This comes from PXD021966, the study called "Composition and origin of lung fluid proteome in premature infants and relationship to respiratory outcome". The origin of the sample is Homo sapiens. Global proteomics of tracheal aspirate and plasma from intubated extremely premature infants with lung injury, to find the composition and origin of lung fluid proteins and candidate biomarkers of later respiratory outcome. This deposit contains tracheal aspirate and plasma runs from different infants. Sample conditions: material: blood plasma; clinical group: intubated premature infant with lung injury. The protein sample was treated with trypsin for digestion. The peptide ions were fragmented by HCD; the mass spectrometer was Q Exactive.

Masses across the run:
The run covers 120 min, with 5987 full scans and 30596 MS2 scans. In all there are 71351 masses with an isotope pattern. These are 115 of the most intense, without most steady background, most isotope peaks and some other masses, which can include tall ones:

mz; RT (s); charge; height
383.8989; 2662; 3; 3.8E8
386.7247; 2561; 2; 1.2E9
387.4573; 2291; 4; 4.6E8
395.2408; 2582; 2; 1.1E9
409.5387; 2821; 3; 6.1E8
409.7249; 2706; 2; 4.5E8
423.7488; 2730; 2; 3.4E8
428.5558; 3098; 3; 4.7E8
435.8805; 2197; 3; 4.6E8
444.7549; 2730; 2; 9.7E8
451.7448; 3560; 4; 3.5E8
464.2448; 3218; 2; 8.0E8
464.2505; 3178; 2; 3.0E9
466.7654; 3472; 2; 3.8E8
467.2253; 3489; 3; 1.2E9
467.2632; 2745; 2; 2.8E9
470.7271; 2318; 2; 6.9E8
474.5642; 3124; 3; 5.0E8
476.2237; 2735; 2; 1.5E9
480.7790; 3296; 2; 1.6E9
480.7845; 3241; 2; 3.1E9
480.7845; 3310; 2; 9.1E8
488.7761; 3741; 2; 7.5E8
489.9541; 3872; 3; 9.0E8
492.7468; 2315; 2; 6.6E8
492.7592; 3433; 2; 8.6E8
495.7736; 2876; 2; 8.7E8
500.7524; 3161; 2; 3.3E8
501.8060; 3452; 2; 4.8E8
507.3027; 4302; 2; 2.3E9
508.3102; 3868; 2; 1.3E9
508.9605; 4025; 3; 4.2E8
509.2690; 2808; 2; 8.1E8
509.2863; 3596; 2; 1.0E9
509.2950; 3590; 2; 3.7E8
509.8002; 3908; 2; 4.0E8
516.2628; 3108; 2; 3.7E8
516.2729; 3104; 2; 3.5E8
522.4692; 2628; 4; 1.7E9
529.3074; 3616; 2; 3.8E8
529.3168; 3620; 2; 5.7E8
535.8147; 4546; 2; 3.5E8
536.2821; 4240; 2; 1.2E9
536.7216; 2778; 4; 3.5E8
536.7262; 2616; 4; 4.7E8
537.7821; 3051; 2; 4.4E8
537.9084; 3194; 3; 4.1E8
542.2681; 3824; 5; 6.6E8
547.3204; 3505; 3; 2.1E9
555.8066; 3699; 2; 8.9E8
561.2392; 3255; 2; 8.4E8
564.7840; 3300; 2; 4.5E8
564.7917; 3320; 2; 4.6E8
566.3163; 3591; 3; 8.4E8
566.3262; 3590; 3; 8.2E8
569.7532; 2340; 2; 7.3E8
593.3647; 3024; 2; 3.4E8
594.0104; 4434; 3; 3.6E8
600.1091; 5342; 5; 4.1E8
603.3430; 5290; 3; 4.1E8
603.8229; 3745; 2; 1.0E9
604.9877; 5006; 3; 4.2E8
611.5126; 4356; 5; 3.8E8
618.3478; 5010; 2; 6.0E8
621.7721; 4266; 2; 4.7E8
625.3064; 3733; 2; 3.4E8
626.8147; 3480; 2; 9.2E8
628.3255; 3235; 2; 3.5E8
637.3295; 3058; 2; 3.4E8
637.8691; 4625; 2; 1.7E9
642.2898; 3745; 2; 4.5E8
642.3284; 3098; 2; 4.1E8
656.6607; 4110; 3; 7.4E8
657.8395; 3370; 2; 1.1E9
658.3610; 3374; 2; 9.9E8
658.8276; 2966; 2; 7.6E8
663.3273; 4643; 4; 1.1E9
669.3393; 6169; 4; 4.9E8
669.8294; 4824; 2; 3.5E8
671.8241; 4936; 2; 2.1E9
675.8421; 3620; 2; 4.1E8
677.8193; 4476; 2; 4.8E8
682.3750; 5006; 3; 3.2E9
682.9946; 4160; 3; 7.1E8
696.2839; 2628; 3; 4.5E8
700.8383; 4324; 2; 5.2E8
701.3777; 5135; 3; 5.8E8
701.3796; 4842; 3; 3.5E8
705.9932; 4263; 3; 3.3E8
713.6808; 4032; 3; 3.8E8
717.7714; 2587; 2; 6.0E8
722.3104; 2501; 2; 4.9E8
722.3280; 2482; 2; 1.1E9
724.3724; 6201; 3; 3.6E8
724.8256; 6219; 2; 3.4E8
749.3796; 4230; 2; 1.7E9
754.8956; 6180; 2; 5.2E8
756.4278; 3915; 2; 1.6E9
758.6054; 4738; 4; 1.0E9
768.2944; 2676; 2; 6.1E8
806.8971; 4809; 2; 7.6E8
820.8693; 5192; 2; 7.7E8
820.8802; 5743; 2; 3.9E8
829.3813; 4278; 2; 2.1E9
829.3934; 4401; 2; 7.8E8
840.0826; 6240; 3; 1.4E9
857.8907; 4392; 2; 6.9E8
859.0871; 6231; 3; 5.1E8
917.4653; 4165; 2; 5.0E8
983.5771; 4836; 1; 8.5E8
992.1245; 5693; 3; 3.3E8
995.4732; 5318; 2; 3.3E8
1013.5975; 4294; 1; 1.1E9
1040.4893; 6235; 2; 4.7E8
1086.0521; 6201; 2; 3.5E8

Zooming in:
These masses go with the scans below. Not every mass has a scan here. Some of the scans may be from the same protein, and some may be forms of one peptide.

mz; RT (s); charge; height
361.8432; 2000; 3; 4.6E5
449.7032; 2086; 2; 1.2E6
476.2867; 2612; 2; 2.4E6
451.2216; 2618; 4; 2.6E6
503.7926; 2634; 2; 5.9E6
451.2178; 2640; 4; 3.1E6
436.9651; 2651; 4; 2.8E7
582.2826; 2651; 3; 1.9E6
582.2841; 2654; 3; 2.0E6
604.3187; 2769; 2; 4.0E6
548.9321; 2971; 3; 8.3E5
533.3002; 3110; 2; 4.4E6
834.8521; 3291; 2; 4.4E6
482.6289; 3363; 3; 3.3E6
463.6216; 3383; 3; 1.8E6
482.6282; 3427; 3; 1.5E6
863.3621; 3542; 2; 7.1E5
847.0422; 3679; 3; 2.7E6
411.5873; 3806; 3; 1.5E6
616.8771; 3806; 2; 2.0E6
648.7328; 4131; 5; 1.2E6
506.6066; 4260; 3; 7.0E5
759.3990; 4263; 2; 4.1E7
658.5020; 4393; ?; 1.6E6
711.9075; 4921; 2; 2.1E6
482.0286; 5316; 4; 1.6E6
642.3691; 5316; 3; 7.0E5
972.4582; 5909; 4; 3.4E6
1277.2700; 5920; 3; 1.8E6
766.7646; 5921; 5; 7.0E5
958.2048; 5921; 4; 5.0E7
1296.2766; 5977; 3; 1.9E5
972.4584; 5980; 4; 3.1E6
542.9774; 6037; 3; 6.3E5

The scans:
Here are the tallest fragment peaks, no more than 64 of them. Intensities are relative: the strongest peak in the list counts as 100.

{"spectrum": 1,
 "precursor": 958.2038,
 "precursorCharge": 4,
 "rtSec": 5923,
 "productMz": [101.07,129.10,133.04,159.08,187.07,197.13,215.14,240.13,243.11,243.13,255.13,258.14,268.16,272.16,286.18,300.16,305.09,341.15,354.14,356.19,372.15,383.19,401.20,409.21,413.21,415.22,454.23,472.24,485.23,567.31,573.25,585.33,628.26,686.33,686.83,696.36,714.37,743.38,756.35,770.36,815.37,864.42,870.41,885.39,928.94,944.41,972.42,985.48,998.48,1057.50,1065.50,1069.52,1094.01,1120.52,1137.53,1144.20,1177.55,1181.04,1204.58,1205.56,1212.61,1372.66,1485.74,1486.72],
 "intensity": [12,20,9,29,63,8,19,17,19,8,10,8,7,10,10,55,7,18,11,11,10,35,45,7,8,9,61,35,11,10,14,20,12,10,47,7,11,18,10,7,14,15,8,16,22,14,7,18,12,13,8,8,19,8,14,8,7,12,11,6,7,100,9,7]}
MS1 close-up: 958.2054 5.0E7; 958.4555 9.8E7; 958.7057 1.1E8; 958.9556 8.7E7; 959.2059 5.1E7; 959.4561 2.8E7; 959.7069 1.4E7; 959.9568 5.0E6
Candidate peptides: {"DALTAIEKPTGDEQSSGC[+57.0215]LENQLPAFLEELC[+57.0215]HEK": "99%"}
Marked peaks:
101.07	imm Q
129.10	y1-H2O
133.04	imm C(cam)
159.08	a2
187.07	b2
197.13	LT-H2O internal
215.14	LT internal
243.11	NQ internal
243.13	IE internal
258.14	y2-H2O
268.16	ALT-H2O internal
272.16	a3
286.18	ALT internal
300.16	b3
305.09	SGC[+57.0215] internal
354.14	ENQ-H2O internal
356.19	NQL internal
372.15	ENQ internal
383.19	b4-H2O
401.20	b4
413.21	y3
415.22	TAIE internal
454.23	b5-H2O
472.24	b5
485.23	LENQ internal
567.31	b6-H2O
573.25	y4
585.33	b6
686.33	y5
686.83	y11 2+
696.36	b7-H2O
714.37	b7
743.38	y12 2+
770.36	b15-NH3 2+
815.37	y6
864.42	y14 2+
928.94	y15 2+
944.41	y7
985.48	y16 2+
1057.50	y8
1065.50	y17 2+
1094.01	y18 2+
1137.53	y19 2+
1177.55	y31 3+
1181.04	y20 2+
1204.58	y9
1212.61	b12
1372.66	y11
1485.74	y12

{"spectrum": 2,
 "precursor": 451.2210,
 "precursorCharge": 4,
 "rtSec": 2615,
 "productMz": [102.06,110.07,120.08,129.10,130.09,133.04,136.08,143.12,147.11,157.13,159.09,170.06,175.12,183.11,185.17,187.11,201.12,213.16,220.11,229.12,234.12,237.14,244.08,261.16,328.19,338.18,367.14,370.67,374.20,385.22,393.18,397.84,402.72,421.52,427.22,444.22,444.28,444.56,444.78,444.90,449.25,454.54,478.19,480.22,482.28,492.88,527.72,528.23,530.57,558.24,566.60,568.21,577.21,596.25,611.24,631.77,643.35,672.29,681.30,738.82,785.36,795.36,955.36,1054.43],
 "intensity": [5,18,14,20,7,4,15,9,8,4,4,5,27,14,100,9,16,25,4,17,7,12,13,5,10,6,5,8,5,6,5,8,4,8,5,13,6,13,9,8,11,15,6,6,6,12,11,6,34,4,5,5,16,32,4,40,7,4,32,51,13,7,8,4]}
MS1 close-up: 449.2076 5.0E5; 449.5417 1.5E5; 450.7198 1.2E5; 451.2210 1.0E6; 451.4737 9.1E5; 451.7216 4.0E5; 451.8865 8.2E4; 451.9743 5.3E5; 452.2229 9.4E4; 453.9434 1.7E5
Candidate peptides: {"LVLDVAHVHEH[+57.0215]C[+57.0215]C[+57.0215]R": "35%", "LVLDVAHVH[+57.0215]EHC[+57.0215]C[+57.0215]R": "30%", "LVLDVAHVHE[+57.0215]HC[+57.0215]C[+57.0215]R": "10%", "anything else": "25%"}
The doubt is over which residue is modified.
Marked peaks, assuming the first:
102.06	imm E
110.07	imm H
133.04	imm C(cam)
175.12	y1
185.17	a2
201.12	LD-CO internal
213.16	b2
229.12	LD internal
237.14	HV internal
328.19	VLD internal
397.84	y8 3+
421.52	y9 3+
454.54	y10 3+
478.19	y6 2+
492.88	y11 3+
527.72	y7 2+
530.57	y12 3+
596.25	y8 2+
631.77	y9 2+
672.29	y10-H2O 2+
681.30	y10 2+
738.82	y11 2+
795.36	y12 2+
955.36	y6
1054.43	y7

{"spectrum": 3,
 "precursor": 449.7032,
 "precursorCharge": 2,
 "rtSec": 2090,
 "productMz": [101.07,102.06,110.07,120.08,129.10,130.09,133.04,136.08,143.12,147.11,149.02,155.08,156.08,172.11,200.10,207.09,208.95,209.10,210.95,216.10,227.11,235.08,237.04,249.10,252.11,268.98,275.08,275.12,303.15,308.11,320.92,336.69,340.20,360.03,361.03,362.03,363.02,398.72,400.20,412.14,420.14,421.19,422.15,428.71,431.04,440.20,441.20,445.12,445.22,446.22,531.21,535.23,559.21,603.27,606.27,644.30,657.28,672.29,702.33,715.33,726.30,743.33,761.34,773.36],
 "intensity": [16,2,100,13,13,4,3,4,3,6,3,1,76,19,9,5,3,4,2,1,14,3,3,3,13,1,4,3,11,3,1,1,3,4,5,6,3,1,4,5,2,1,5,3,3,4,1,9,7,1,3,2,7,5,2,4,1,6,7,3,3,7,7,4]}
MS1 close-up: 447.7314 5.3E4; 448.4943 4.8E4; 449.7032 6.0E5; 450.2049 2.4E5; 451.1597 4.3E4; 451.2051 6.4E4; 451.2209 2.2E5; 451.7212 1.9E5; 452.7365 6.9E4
Candidate peptides: {"HNC[+57.0215]FLAH": "98%"}
Marked peaks:
110.07	imm H
120.08	imm F
133.04	imm C(cam)
156.08	y1
209.10	y2-H2O
227.11	y2
235.08	b2-NH3
252.11	b2
275.08	NC[+57.0215] internal
308.11	C[+57.0215]F internal
340.20	y3
412.14	b3
421.19	C[+57.0215]FL internal
422.15	NC[+57.0215]F internal
531.21	a4
535.23	NC[+57.0215]FL internal
559.21	b4
644.30	a5
672.29	b5
715.33	a6
726.30	b6-NH3
743.33	b6
761.34	y6

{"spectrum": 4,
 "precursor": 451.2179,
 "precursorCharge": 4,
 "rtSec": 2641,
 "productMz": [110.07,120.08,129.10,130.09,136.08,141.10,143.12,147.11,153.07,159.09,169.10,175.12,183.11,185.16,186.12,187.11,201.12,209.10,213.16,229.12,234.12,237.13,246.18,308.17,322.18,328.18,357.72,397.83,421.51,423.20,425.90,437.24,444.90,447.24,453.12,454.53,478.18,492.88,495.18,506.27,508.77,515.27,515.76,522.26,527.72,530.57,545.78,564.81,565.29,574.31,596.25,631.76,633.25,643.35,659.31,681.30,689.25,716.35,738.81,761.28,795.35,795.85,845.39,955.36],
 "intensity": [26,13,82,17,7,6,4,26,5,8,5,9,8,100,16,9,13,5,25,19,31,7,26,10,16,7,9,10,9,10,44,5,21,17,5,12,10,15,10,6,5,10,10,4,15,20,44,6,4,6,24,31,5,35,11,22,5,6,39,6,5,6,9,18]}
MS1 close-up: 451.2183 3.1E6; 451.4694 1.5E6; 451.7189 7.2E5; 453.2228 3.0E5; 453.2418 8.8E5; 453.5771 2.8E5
Candidate peptides: {"LVLDVAHVH[+57.0215]EHC[+57.0215]C[+57.0215]R": "45%", "LVLDVAHVHEH[+57.0215]C[+57.0215]C[+57.0215]R": "25%", "anything else": "30%"}
The doubt is over which residue is modified.
Marked peaks, assuming the first:
110.07	imm H
175.12	y1
185.16	a2
213.16	b2
308.17	VAH internal
328.18	VLD internal
397.83	y8 3+
421.51	y9 3+
423.20	VH[+57.0215]E internal
454.53	y10 3+
478.18	y6 2+
492.88	y11 3+
495.18	y3
527.72	y7 2+
530.57	y12 3+
596.25	y8 2+
631.76	y9 2+
681.30	y10 2+
738.81	y11 2+
761.28	y5
795.35	y12 2+
795.85	y12 2+ 13C
955.36	y6

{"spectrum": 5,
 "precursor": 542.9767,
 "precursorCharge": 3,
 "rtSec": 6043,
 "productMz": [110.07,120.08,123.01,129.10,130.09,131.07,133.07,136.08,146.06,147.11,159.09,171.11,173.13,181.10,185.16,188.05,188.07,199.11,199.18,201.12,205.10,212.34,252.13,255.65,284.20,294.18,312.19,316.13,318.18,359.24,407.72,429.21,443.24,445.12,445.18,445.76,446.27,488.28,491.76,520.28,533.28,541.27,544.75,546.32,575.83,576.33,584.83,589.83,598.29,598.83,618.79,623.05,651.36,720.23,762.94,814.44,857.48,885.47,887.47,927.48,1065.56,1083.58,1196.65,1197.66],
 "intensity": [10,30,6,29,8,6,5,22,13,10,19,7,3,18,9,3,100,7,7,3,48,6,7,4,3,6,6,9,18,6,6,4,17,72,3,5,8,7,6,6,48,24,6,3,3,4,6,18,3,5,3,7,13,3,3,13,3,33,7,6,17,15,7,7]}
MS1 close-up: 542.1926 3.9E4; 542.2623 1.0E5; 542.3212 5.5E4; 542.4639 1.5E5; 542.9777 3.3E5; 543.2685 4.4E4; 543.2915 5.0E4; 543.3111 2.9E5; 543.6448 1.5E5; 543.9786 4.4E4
Candidate peptides: {"RHPFLYAPTILLW": "99%"}
Marked peaks:
110.07	imm H
120.08	imm F
136.08	imm Y
159.09	imm W
171.11	PT-CO internal
181.10	PT-H2O internal
199.11	PT internal
205.10	y1
312.19	PTI internal
318.18	y2
407.72	b6 2+
443.24	b7 2+
491.76	b8 2+
520.28	b4-H2O
533.28	b9-H2O 2+
589.83	b10-H2O 2+
598.83	b10 2+
814.44	b6
857.48	a7
885.47	b7
1065.56	b9-H2O
1083.58	b9
1196.65	b10
1197.66	b10 13C

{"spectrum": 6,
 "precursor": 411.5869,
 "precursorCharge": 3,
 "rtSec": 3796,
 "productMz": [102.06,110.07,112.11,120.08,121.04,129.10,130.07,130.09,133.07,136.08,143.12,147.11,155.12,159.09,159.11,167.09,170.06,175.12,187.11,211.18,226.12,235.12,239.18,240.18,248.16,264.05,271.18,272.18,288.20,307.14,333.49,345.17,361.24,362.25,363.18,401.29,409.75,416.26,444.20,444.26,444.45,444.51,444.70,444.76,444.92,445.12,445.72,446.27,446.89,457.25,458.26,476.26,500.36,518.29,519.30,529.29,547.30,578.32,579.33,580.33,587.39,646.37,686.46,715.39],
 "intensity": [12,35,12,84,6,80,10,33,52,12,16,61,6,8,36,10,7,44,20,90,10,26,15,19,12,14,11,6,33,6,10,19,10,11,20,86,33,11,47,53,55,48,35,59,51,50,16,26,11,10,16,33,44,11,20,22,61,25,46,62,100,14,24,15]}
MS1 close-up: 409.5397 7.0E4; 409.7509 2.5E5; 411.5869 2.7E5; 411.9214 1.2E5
Candidate peptides: {"HPQLAVSVILR": "99%"}
Marked peaks:
110.07	imm H
175.12	y1
235.12	b2
271.18	y2-NH3
288.20	y2
345.17	b3-H2O
363.18	b3
401.29	y3
458.26	b4-H2O
476.26	b4
500.36	y4
529.29	b5-H2O
547.30	b5
587.39	y5
646.37	b6
686.46	y6
715.39	b7-H2O

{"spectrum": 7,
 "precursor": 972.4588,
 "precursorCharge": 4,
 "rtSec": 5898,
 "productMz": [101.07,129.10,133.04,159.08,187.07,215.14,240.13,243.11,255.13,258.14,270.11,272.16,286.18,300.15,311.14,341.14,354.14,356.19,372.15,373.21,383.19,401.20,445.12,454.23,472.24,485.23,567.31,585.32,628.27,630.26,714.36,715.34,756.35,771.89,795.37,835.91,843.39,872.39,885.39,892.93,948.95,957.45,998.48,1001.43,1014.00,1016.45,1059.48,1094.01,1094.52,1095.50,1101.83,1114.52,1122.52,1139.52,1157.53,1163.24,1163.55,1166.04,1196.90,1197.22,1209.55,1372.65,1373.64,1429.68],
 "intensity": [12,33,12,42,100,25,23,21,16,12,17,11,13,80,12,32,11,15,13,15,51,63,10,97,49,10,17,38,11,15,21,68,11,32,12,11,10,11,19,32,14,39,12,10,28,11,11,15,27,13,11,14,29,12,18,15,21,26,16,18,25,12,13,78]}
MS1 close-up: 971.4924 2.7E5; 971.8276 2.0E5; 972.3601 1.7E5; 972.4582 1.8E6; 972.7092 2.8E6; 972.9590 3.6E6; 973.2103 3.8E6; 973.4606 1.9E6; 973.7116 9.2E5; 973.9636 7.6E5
Compared with scan 1, this peptide measures about 57.02 Da heavier. The peaks in common include scan 1's b2, b3, b4, b5, b6 and b7. Moved by the same mass: scan 1's y4 to 630.26, y6 to 872.39, y7 to 1001.43, y8 to 1114.52, y11 to 1429.68.
Candidate peptides: {"DALTAIEKPTGDEQSSGC[+57.0215]LENQLPAFLEELC[+57.0215]H[+57.0215]EK": "70%", "anything else": "30%"}
Marked peaks:
101.07	imm Q
129.10	y1-H2O
133.04	imm C(cam)
159.08	a2
187.07	b2
215.14	LT internal
243.11	NQ internal
258.14	y2-H2O
272.16	a3
286.18	ALT internal
300.15	b3
354.14	ENQ-H2O internal
356.19	NQL internal
372.15	ENQ internal
373.21	a4
383.19	b4-H2O
401.20	b4
454.23	b5-H2O
472.24	b5
485.23	LENQ internal
567.31	b6-H2O
585.32	b6
630.26	y4
714.36	b7
715.34	y11 2+
771.89	y12 2+
835.91	y13 2+
872.39	y6
892.93	y14 2+
948.95	y15-NH3 2+
957.45	y15 2+
1001.43	y7
1014.00	y16 2+
1094.01	y17 2+
1114.52	y8
1122.52	y18 2+
1157.53	y19-NH3 2+
1166.04	y19 2+
1209.55	y20 2+
1429.68	y11

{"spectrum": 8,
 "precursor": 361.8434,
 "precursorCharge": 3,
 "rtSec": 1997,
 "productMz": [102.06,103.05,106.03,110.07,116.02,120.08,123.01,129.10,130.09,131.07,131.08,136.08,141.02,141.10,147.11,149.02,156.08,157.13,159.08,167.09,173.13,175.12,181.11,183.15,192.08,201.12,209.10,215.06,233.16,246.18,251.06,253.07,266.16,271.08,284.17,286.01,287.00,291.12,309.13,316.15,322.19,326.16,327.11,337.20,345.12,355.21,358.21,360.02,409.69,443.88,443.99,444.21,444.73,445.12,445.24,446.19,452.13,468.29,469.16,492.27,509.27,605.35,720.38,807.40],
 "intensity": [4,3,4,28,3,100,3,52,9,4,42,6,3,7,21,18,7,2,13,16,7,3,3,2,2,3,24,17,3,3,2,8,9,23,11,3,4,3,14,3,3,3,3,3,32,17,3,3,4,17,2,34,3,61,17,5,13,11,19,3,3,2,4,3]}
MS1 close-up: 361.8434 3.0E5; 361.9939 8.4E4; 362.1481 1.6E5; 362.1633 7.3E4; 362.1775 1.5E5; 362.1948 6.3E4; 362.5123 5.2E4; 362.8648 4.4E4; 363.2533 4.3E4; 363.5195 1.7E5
Candidate peptides: {"[+57.0215]-HNC[+57.0215]FLAHK": "65%", "H[+57.0215]NC[+57.0215]FLAHK": "10%", "anything else": "25%"}
The doubt is over which residue is modified.
Marked peaks, assuming the first:
110.07	imm H
120.08	imm F
129.10	y1-H2O
130.09	y1-NH3
147.11	y1
167.09	a1
266.16	y2-H2O
284.17	y2
291.12	b2-H2O
309.13	b2
322.19	LAH internal
337.20	y3-H2O
355.21	y3
452.13	b3-NH3
468.29	y4
469.16	b3

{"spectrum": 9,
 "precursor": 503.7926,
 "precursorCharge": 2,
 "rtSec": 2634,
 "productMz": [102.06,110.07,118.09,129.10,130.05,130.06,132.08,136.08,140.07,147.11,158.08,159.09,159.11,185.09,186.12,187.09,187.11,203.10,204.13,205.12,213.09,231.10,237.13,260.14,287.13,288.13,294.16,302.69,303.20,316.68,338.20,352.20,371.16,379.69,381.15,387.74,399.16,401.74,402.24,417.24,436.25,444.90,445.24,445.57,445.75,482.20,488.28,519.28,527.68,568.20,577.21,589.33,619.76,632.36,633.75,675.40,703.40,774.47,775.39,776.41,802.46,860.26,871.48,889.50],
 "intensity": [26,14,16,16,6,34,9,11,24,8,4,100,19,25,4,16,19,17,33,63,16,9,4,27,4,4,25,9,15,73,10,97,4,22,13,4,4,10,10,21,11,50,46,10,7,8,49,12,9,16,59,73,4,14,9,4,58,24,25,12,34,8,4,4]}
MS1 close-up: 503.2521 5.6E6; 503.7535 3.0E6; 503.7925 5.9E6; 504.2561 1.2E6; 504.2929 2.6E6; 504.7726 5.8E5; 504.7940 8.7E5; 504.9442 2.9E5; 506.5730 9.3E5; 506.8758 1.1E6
Candidate peptides: {"RHPQLAVSV": "98%"}
Marked peaks:
110.07	imm H
118.09	y1
187.11	y2-H2O
205.12	y2
260.14	b4 2+
316.68	b5 2+
352.20	b6 2+
401.74	b7 2+
436.25	b8-H2O 2+
519.28	b4
632.36	b5
675.40	a6
703.40	b6
774.47	a7
802.46	b7
871.48	b8-H2O
889.50	b8

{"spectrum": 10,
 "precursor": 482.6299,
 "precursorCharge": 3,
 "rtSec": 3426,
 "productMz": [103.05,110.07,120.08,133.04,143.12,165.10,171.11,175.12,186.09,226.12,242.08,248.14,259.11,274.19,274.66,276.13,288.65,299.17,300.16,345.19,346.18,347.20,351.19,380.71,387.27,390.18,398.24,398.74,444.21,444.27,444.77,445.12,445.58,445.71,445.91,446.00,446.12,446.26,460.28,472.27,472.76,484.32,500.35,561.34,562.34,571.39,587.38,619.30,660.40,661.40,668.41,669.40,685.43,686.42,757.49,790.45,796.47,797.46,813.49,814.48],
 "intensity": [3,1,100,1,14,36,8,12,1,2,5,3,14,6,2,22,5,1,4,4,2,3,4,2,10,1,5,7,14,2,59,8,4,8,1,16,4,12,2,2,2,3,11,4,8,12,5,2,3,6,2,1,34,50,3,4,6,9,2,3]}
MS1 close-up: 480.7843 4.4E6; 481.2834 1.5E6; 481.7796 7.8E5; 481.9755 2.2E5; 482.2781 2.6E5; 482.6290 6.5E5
Candidate peptides: {"RH[+57.0215]PQLAVSVILR": "35%", "anything else": "65%"}
Marked peaks:
110.07	imm H
175.12	y1
288.65	b4 2+
345.19	b5 2+
351.19	b2
380.71	b6 2+
500.35	y4
587.38	y5
757.49	y7

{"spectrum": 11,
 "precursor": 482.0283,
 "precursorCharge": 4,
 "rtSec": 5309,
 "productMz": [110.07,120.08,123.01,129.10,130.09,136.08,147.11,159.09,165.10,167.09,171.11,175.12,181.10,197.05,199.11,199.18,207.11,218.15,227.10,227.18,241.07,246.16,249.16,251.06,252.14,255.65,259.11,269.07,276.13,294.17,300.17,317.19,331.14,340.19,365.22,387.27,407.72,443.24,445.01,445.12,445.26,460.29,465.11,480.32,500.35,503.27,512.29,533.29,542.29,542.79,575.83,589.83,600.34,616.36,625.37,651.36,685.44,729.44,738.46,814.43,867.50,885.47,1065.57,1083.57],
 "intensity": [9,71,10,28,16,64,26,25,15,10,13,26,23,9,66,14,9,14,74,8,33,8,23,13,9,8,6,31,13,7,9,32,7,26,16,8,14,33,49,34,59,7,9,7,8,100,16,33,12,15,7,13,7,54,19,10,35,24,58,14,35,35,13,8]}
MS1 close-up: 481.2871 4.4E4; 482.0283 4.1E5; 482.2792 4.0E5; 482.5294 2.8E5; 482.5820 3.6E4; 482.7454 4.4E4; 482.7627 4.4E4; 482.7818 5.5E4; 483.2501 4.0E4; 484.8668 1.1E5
Compared with scan 5, the neutral mass is about 298.18 Da heavier. The peaks in common include that scan's b6, b6 2+, b7, b7 2+ and b9. Shifted by that mass: that scan's y1 to 503.27 (y4 here), y2 to 616.36 (y5 here).
Candidate peptides: {"RHPFLYAPTILLWAAR": "99%"}
Marked peaks:
110.07	imm H
120.08	imm F
136.08	imm Y
159.09	imm W
171.11	PT-CO internal
175.12	y1
181.10	PT-H2O internal
199.11	PT internal
199.18	IL-CO internal
227.18	IL internal
246.16	y2
294.17	b2
300.17	y3-NH3
317.19	y3
365.22	y6 2+
407.72	b6 2+
443.24	b7 2+
503.27	y4
533.29	b9-H2O 2+
542.29	b9 2+
542.79	b9 2+ 13C
589.83	b10-H2O 2+
616.36	y5
729.44	y6
814.43	b6
885.47	b7
1065.57	b9-H2O
1083.57	b9

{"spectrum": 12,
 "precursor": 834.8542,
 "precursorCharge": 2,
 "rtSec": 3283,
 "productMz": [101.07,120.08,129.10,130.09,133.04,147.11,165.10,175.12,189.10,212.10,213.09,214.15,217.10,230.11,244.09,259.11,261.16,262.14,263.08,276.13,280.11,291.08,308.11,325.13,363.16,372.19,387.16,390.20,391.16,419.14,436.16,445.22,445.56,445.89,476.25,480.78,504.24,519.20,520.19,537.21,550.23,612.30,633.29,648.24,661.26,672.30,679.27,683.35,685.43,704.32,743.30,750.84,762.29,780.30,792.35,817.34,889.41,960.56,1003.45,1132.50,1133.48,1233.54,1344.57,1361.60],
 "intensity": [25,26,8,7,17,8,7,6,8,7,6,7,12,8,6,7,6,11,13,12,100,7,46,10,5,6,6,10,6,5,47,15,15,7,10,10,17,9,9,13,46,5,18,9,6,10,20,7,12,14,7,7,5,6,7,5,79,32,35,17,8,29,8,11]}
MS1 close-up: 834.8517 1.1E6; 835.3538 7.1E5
Candidate peptides: {"C[+57.0215]FQTENPLEC[+57.0215]QDK": "99%"}
Marked peaks:
101.07	imm Q
120.08	imm F
129.10	y1-H2O
130.09	y1-NH3
133.04	a1
147.11	y1
212.10	NP internal
230.11	QT internal
244.09	EN internal
262.14	y2
276.13	FQ internal
280.11	a2
308.11	b2
372.19	y3-H2O
390.20	y3
419.14	b3-NH3
436.16	b3
519.20	b4-H2O
537.21	b4
550.23	y4
648.24	b5-H2O
661.26	y5-H2O
672.30	y11-H2O 2+
679.27	y5
743.30	PLEC[+57.0215]QD internal
762.29	b6-H2O
780.30	b6
792.35	y6
889.41	y7
1003.45	y8
1132.50	y9
1233.54	y10
1344.57	y11-NH3
1361.60	y11

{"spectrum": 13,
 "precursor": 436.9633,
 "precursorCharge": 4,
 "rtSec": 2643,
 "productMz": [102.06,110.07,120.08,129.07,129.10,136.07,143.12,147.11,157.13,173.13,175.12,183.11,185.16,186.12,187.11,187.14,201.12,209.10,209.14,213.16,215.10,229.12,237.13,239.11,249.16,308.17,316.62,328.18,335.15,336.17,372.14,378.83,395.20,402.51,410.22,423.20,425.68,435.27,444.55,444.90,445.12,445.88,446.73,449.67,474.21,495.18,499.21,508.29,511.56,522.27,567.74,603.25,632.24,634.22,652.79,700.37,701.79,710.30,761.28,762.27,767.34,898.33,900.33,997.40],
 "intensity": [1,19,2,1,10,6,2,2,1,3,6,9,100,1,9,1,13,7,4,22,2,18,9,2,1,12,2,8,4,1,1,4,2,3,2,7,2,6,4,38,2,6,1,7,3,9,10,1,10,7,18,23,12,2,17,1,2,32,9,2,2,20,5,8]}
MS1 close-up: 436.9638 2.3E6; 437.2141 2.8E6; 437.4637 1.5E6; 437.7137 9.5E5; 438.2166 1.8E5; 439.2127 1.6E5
Candidate peptides: {"LVLDVAHVHEHC[+57.0215]C[+57.0215]R": "99%"}
Marked peaks:
102.06	imm E
110.07	imm H
175.12	y1
185.16	a2
187.11	DV-CO internal
201.12	LD-CO internal
209.10	AH internal
209.14	HV-CO internal
213.16	b2
215.10	DV internal
229.12	LD internal
237.13	HV internal
308.17	VAH internal
316.62	y4 2+
328.18	VLD internal
335.15	y2
372.14	y5-H2O 2+
378.83	y8 3+
402.51	y9 3+
423.20	DVAH internal
449.67	y6 2+
495.18	y3
499.21	y7 2+
511.56	y12 3+
567.74	y8 2+
603.25	y9 2+
632.24	y4
652.79	y10 2+
701.79	y11-NH3 2+
710.30	y11 2+
761.28	y5
898.33	y6
997.40	y7

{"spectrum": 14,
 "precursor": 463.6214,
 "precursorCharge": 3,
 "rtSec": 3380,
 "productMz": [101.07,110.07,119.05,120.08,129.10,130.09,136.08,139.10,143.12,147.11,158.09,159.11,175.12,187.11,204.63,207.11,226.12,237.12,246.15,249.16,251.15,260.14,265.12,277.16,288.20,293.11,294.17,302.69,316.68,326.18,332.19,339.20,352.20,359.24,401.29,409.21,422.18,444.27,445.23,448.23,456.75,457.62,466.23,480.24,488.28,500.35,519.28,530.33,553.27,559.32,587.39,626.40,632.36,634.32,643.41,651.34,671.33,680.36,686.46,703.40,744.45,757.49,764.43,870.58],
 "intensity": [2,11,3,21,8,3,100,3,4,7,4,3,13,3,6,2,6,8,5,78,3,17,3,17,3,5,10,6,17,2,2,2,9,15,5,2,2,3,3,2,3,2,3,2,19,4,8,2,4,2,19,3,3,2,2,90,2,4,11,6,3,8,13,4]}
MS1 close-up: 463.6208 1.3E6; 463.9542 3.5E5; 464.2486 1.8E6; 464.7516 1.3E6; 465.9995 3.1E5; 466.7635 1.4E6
Compared with scan 6, the neutral mass is about 156.10 Da heavier. The peaks in common include that scan's y1, y2, y3, y4, y5 and y6. Shifted by that mass: that scan's b3 to 519.28 (b4 here), b4 to 632.36 (b5 here), b5 to 703.40 (b6 here).
Candidate peptides: {"RHPQLAVSVILR": "99%"}
Marked peaks:
101.07	imm Q
110.07	imm H
158.09	y1-NH3
175.12	y1
187.11	b3-H2O 2+
260.14	b4 2+
288.20	y2
294.17	b2
316.68	b5 2+
339.20	PQL internal
352.20	b6 2+
401.29	y3
457.62	parent-H2O 3+
500.35	y4
519.28	b4
587.39	y5
632.36	b5
686.46	y6
703.40	b6
757.49	y7
870.58	y8
Likely also present: YLYEIAR, 2+, precursor 464.25. Ions: b2 277.16, y3 359.24, y4 488.28, y5 651.34, y6 764.43

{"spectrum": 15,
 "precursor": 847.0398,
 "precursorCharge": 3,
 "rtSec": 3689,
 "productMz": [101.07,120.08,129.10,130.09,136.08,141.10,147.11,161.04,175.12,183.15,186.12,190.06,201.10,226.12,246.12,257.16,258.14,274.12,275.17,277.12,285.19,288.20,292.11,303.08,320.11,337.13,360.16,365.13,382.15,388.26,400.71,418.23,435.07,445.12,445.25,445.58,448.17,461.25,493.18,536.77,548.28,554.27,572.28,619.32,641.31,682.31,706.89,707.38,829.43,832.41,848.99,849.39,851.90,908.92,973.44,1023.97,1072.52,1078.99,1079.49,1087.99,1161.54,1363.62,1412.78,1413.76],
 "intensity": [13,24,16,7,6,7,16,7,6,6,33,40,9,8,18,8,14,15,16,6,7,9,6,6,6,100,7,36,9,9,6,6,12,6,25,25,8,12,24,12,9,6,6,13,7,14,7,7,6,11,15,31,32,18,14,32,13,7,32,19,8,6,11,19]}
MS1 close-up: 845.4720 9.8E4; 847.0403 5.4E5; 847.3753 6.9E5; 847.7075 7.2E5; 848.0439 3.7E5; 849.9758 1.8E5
Candidate peptides: {"[+57.0215]-C[+57.0215]FQTENPLEC[+57.0215]QDKGEEELQK": "70%", "anything else": "30%"}
Marked peaks:
101.07	imm Q
120.08	imm F
129.10	y1-H2O
130.09	y1-NH3
147.11	y1
186.12	KG internal
190.06	a1
257.16	y2-H2O
258.14	y2-NH3
275.17	y2
337.13	a2
365.13	b2
388.26	y3
493.18	b3
682.31	y11 2+
832.41	y7
851.90	y14 2+
908.92	y15 2+
973.44	y16 2+
1023.97	y17 2+
1078.99	y18-H2O 2+
1079.49	y18-NH3 2+
1087.99	y18 2+
1161.54	y19 2+
1363.62	y11

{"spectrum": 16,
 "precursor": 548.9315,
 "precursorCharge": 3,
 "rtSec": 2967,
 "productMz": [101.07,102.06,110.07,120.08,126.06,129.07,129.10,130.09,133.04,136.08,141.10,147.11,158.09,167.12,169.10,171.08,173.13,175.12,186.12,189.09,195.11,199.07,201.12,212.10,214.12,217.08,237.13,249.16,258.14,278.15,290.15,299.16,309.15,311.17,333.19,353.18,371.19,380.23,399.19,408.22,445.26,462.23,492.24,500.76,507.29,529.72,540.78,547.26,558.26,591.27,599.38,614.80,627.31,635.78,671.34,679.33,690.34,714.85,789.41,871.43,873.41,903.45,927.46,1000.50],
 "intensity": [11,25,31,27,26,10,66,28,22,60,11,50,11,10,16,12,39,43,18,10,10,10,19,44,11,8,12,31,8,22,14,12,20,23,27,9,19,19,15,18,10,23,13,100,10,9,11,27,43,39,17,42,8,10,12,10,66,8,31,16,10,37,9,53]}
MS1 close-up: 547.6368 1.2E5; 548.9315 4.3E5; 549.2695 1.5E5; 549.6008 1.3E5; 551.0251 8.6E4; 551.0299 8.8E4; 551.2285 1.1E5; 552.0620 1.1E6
Candidate peptides: {"ESSLLNQH[+57.0215]AC[+57.0215]AVMK": "75%", "anything else": "25%"}
Marked peaks:
101.07	imm Q
102.06	a1
110.07	imm H
129.10	y1-H2O
130.09	y1-NH3
133.04	imm C(cam)
147.11	y1
189.09	a2
199.07	b2-H2O
217.08	b2
278.15	y2
399.19	b4-H2O
558.26	y9 2+
614.80	y10 2+
671.34	y11 2+
679.33	y6
714.85	y12 2+
873.41	y7

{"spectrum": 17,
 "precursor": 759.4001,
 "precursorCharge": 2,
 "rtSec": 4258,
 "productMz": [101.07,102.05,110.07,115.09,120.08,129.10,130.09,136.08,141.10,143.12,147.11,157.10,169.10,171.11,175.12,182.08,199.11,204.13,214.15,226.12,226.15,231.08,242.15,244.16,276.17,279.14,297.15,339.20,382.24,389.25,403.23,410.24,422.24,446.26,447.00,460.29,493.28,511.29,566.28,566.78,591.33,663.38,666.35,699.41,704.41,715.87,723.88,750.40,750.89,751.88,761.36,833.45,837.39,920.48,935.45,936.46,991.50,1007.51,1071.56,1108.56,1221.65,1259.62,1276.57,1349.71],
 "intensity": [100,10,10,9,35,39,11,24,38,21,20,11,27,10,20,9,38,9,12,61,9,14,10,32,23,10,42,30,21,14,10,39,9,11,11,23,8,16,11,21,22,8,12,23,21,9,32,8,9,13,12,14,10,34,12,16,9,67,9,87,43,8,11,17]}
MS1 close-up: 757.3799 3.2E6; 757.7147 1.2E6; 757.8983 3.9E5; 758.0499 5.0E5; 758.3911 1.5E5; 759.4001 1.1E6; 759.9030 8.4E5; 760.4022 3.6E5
Candidate peptides: {"APQLTSSELMAITR": "99%"}
Marked peaks:
101.07	imm Q
102.05	imm E
141.10	a2
169.10	b2
175.12	y1
214.15	QL-CO internal
226.12	PQ internal
242.15	QL internal
276.17	y2
279.14	b3-H2O
297.15	b3
339.20	PQL internal
382.24	a4
389.25	y3
410.24	b4
460.29	y4
493.28	b5-H2O
511.29	b5
591.33	y5
666.35	y12-H2O 2+
704.41	y6
723.88	y13 2+
750.40	parent-H2O 2+
750.89	parent-NH3 2+
833.45	y7
920.48	y8
1007.51	y9
1108.56	y10
1221.65	y11
1349.71	y12

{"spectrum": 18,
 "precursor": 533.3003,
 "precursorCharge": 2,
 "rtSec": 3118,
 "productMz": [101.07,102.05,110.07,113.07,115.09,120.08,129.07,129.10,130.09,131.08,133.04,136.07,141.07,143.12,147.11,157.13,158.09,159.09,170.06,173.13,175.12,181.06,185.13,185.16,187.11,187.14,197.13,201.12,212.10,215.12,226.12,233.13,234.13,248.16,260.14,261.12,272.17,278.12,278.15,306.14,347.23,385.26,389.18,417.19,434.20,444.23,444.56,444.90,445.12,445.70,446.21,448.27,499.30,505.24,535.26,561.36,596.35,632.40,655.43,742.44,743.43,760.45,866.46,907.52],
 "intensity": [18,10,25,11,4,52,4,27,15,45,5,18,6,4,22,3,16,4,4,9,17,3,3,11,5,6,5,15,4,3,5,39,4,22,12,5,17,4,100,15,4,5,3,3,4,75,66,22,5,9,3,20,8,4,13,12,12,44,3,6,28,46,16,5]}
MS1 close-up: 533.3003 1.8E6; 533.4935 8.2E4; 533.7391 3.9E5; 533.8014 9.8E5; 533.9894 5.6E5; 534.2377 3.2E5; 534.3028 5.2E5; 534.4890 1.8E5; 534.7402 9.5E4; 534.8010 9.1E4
Candidate peptides: {"[+57.0215]-TFQAITVTK": "70%", "anything else": "30%"}
Marked peaks:
101.07	imm Q
120.08	imm F
129.10	y1-H2O
130.09	y1-NH3
131.08	a1
147.11	y1
157.13	AI-CO internal
173.13	TV-CO internal
185.13	AI internal
201.12	TV internal
248.16	y2
278.15	a2
306.14	b2
347.23	y3
434.20	b3
448.27	y4
505.24	b4
561.36	y5
632.40	y6
742.44	y7-H2O
743.43	y7-NH3
760.45	y7
907.52	y8

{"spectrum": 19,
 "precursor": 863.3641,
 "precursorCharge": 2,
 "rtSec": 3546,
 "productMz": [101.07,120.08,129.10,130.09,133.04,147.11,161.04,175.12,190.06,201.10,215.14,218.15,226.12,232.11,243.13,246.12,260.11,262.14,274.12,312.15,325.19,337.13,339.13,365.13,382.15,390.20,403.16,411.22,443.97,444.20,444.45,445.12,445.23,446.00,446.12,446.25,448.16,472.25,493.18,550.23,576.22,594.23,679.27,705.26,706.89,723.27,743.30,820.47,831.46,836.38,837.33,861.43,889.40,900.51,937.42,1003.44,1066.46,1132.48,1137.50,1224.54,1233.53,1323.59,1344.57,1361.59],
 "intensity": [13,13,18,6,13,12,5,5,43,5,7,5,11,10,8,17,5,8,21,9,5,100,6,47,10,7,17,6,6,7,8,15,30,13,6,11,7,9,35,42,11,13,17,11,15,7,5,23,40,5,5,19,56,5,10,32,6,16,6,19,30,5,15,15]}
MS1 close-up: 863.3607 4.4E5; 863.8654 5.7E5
Compared with scan 12, the neutral mass is about 57.02 Da heavier. Shared peaks include that scan's y3, y4, y5, y7, y8, y9, y10 and y11. Moved by the same mass: scan 12's b2 to 365.13, b3 to 493.18, b4 to 594.23.
Candidate peptides: {"[+57.0215]-C[+57.0215]FQTENPLEC[+57.0215]QDK": "70%", "anything else": "30%"}
Marked peaks:
101.07	imm Q
120.08	imm F
129.10	y1-H2O
130.09	y1-NH3
133.04	imm C(cam)
147.11	y1
190.06	a1
215.14	LE-CO internal
243.13	LE internal
262.14	y2
325.19	NPL internal
337.13	a2
365.13	b2
390.20	y3
403.16	LEC[+57.0215] internal
493.18	b3
550.23	y4
576.22	b4-H2O
594.23	b4
679.27	y5
705.26	b5-H2O
723.27	b5
743.30	PLEC[+57.0215]QD internal
889.40	y7
1003.44	y8
1132.48	y9
1233.53	y10
1344.57	y11-NH3
1361.59	y11

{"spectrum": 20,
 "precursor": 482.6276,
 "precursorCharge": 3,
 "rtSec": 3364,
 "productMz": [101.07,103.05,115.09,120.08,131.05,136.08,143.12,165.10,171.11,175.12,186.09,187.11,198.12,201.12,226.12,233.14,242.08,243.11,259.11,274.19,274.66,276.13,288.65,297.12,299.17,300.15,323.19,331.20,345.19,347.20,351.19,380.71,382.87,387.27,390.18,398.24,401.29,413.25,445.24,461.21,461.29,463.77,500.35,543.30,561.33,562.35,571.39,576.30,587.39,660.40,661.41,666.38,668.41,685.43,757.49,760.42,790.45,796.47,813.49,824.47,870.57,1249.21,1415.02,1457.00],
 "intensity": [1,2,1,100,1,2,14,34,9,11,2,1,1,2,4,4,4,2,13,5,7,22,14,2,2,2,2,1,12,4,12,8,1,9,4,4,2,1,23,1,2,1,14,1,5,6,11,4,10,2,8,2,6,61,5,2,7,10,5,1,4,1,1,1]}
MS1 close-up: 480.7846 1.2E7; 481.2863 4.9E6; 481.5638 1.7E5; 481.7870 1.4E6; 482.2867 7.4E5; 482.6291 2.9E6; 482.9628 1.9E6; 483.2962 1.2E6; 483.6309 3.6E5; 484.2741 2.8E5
Candidate peptides: {"RH[+57.0215]PQLAVSVILR": "45%", "[+57.0215]-RHPQLAVSVILR": "25%", "anything else": "30%"}
The doubt is over which residue is modified.
Marked peaks, assuming the first:
101.07	imm Q
175.12	y1
288.65	b4 2+
323.19	a2
345.19	b5 2+
351.19	b2
380.71	b6 2+
401.29	y3
500.35	y4
576.30	b4
587.39	y5
757.49	y7
760.42	b6
870.57	y8

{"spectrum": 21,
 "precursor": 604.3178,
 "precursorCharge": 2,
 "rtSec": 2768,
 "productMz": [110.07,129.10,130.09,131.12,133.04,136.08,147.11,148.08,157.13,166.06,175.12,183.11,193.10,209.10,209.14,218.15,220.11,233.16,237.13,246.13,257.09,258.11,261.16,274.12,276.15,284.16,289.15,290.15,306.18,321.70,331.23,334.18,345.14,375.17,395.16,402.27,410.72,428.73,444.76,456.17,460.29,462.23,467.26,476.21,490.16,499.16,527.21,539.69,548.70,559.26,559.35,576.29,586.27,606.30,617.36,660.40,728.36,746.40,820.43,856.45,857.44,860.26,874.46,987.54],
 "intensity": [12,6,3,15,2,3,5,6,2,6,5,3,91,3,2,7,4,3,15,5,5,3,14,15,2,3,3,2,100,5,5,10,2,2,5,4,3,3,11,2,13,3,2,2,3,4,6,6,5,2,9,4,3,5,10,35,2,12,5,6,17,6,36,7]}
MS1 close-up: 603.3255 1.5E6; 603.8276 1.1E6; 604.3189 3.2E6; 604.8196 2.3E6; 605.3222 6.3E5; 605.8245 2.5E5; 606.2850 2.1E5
Candidate peptides: {"[+57.0215]-YIQESQALAK": "80%", "anything else": "20%"}
Marked peaks:
129.10	y1-H2O
130.09	y1-NH3
136.08	imm Y
147.11	y1
193.10	a1
218.15	y2
258.11	QE internal
306.18	a2
331.23	y3
334.18	b2
345.14	QES internal
402.27	y4
428.73	y8-H2O 2+
462.23	b3
617.36	y6
746.40	y7
856.45	y8-H2O
857.44	y8-NH3
874.46	y8
987.54	y9

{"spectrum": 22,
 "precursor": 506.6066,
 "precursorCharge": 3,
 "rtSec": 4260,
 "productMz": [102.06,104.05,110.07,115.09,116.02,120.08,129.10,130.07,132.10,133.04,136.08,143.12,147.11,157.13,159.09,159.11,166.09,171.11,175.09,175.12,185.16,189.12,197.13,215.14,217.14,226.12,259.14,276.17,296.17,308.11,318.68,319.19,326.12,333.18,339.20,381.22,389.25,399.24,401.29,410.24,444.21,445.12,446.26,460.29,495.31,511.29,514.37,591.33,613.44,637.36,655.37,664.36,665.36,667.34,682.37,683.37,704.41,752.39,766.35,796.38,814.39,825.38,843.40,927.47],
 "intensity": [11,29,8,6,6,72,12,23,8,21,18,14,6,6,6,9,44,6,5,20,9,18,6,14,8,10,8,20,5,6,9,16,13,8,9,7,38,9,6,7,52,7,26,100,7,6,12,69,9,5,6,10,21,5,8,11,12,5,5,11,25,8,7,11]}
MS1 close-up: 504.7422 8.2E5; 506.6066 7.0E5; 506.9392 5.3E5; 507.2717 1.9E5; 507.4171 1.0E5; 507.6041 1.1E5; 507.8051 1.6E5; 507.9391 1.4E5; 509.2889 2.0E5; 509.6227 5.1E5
The same neutral mass as scan 17, in a different charge state and at about the same time. Recurring here: that scan's b4, b5, y1, y2, y3, y4, y5 and y6.
Candidate peptides: {"APQLTSSELMAITR": "99%"}
Marked peaks:
102.06	imm E
104.05	imm M
175.12	y1
259.14	y2-NH3
276.17	y2
296.17	y5 2+
339.20	PQL internal
389.25	y3
410.24	b4
460.29	y4
511.29	b5
591.33	y5
667.34	b7-H2O
704.41	y6
796.38	b8-H2O
814.39	b8
927.47	b9

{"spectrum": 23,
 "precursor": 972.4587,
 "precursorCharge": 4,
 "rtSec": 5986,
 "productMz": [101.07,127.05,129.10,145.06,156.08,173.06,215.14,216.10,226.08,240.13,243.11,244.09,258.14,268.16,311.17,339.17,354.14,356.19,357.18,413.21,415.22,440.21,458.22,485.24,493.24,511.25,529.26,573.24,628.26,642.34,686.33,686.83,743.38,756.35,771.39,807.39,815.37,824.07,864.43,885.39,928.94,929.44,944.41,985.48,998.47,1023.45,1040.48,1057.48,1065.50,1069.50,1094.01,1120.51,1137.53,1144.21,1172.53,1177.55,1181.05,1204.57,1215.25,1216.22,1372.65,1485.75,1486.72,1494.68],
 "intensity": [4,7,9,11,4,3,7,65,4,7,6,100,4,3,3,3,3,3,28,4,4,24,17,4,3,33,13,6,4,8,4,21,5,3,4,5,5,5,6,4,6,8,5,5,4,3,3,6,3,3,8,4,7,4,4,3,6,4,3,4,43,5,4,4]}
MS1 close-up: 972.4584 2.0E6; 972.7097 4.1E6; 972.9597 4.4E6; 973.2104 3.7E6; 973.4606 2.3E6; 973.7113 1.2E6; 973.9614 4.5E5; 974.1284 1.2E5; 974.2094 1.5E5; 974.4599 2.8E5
Against scan 1, the neutral mass is about 57.02 Da heavier. Shared peaks include that scan's y12 2+, y14 2+, y15 2+, y16 2+, y17 2+, y18 2+, y20 2+ and y31 3+. Shifted by that mass: that scan's b2 to 244.09, b3 to 357.18, b4 to 458.22, b5 to 529.26, b6 to 642.34.
Candidate peptides: {"[+57.0215]-DALTAIEKPTGDEQSSGC[+57.0215]LENQLPAFLEELC[+57.0215]HEK": "90%"}
Marked peaks:
101.07	imm Q
129.10	y1-H2O
145.06	a1
173.06	b1
215.14	LT internal
216.10	a2
226.08	b2-H2O
243.11	NQ internal
244.09	b2
258.14	y2-H2O
339.17	b3-H2O
356.19	NQL internal
357.18	b3
413.21	y3
415.22	TAIE internal
440.21	b4-H2O
458.22	b4
485.24	LENQ internal
511.25	b5-H2O
529.26	b5
573.24	y4
642.34	b6
686.33	y5
686.83	y11 2+
743.38	y12 2+
771.39	b7
807.39	b15 2+
815.37	y6
864.43	y14 2+
928.94	y15 2+
929.44	y33 4+
944.41	y7
985.48	y16 2+
1065.50	y17 2+
1094.01	y18 2+
1172.53	y20-NH3 2+
1177.55	y31 3+
1181.05	y20 2+
1204.57	y9
1215.25	y32 3+
1372.65	y11
1494.68	y26 2+

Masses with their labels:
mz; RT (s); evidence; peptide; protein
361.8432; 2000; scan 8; [+57.0215]-HNC[+57.0215]FLAHK (uncertain); AFP, if the peptide is right
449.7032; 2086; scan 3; HNC[+57.0215]FLAH; AFP
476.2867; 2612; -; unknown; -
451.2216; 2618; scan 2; LVLDVAHVHEH[+57.0215]C[+57.0215]C[+57.0215]R (only a guess); AFP, if the peptide is right
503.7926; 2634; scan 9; RHPQLAVSV; AFP
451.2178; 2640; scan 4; LVLDVAHVH[+57.0215]EHC[+57.0215]C[+57.0215]R (only a guess); AFP, if the peptide is right
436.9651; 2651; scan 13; LVLDVAHVHEHC[+57.0215]C[+57.0215]R; AFP
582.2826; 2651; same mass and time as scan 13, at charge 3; LVLDVAHVHEHC[+57.0215]C[+57.0215]R; AFP
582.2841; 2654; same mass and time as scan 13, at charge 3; LVLDVAHVHEHC[+57.0215]C[+57.0215]R; AFP
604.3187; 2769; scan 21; [+57.0215]-YIQESQALAK (uncertain); AFP, if the peptide is right
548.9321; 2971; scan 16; ESSLLNQH[+57.0215]AC[+57.0215]AVMK (uncertain); AFP, if the peptide is right
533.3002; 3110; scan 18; [+57.0215]-TFQAITVTK (uncertain); AFP, if the peptide is right
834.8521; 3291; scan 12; C[+57.0215]FQTENPLEC[+57.0215]QDK; AFP
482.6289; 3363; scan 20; RH[+57.0215]PQLAVSVILR (only a guess); AFP, if the peptide is right
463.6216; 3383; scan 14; RHPQLAVSVILR; AFP
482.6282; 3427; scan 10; RH[+57.0215]PQLAVSVILR (only a guess); AFP, if the peptide is right
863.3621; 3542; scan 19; [+57.0215]-C[+57.0215]FQTENPLEC[+57.0215]QDK (uncertain); AFP, if the peptide is right
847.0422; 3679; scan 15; [+57.0215]-C[+57.0215]FQTENPLEC[+57.0215]QDKGEEELQK (uncertain); AFP, if the peptide is right
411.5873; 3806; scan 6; HPQLAVSVILR; AFP
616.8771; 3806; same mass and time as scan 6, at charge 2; HPQLAVSVILR; AFP
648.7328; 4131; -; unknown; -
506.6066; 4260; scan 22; APQLTSSELMAITR; AFP
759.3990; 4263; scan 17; APQLTSSELMAITR; AFP
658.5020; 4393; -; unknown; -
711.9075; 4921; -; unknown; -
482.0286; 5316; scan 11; RHPFLYAPTILLWAAR; AFP
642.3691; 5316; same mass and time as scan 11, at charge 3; RHPFLYAPTILLWAAR; AFP
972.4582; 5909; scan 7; DALTAIEKPTGDEQSSGC[+57.0215]LENQLPAFLEELC[+57.0215]H[+57.0215]EK (uncertain); AFP, if the peptide is right
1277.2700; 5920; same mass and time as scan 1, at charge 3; DALTAIEKPTGDEQSSGC[+57.0215]LENQLPAFLEELC[+57.0215]HEK; AFP
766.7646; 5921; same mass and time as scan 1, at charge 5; DALTAIEKPTGDEQSSGC[+57.0215]LENQLPAFLEELC[+57.0215]HEK; AFP
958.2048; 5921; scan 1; DALTAIEKPTGDEQSSGC[+57.0215]LENQLPAFLEELC[+57.0215]HEK; AFP
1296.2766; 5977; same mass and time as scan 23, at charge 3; [+57.0215]-DALTAIEKPTGDEQSSGC[+57.0215]LENQLPAFLEELC[+57.0215]HEK; AFP
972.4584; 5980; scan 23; [+57.0215]-DALTAIEKPTGDEQSSGC[+57.0215]LENQLPAFLEELC[+57.0215]HEK; AFP
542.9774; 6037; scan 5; RHPFLYAPTILLW; AFP

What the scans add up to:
- Scans 1, 3, 5, 6, 9, 11, 12, 13, 14, 17, 22 and 23: 10 peptides of Alpha-fetoprotein (AFP, P02771). These scans cover residues 69-102, 122-128, 169-184, 258-271, 361-372, 384-396 and 439-452 of its 609 residues. Scans 2, 4, 7, 8, 10, 15, 16, 18, 19, 20 and 21 may belong here too.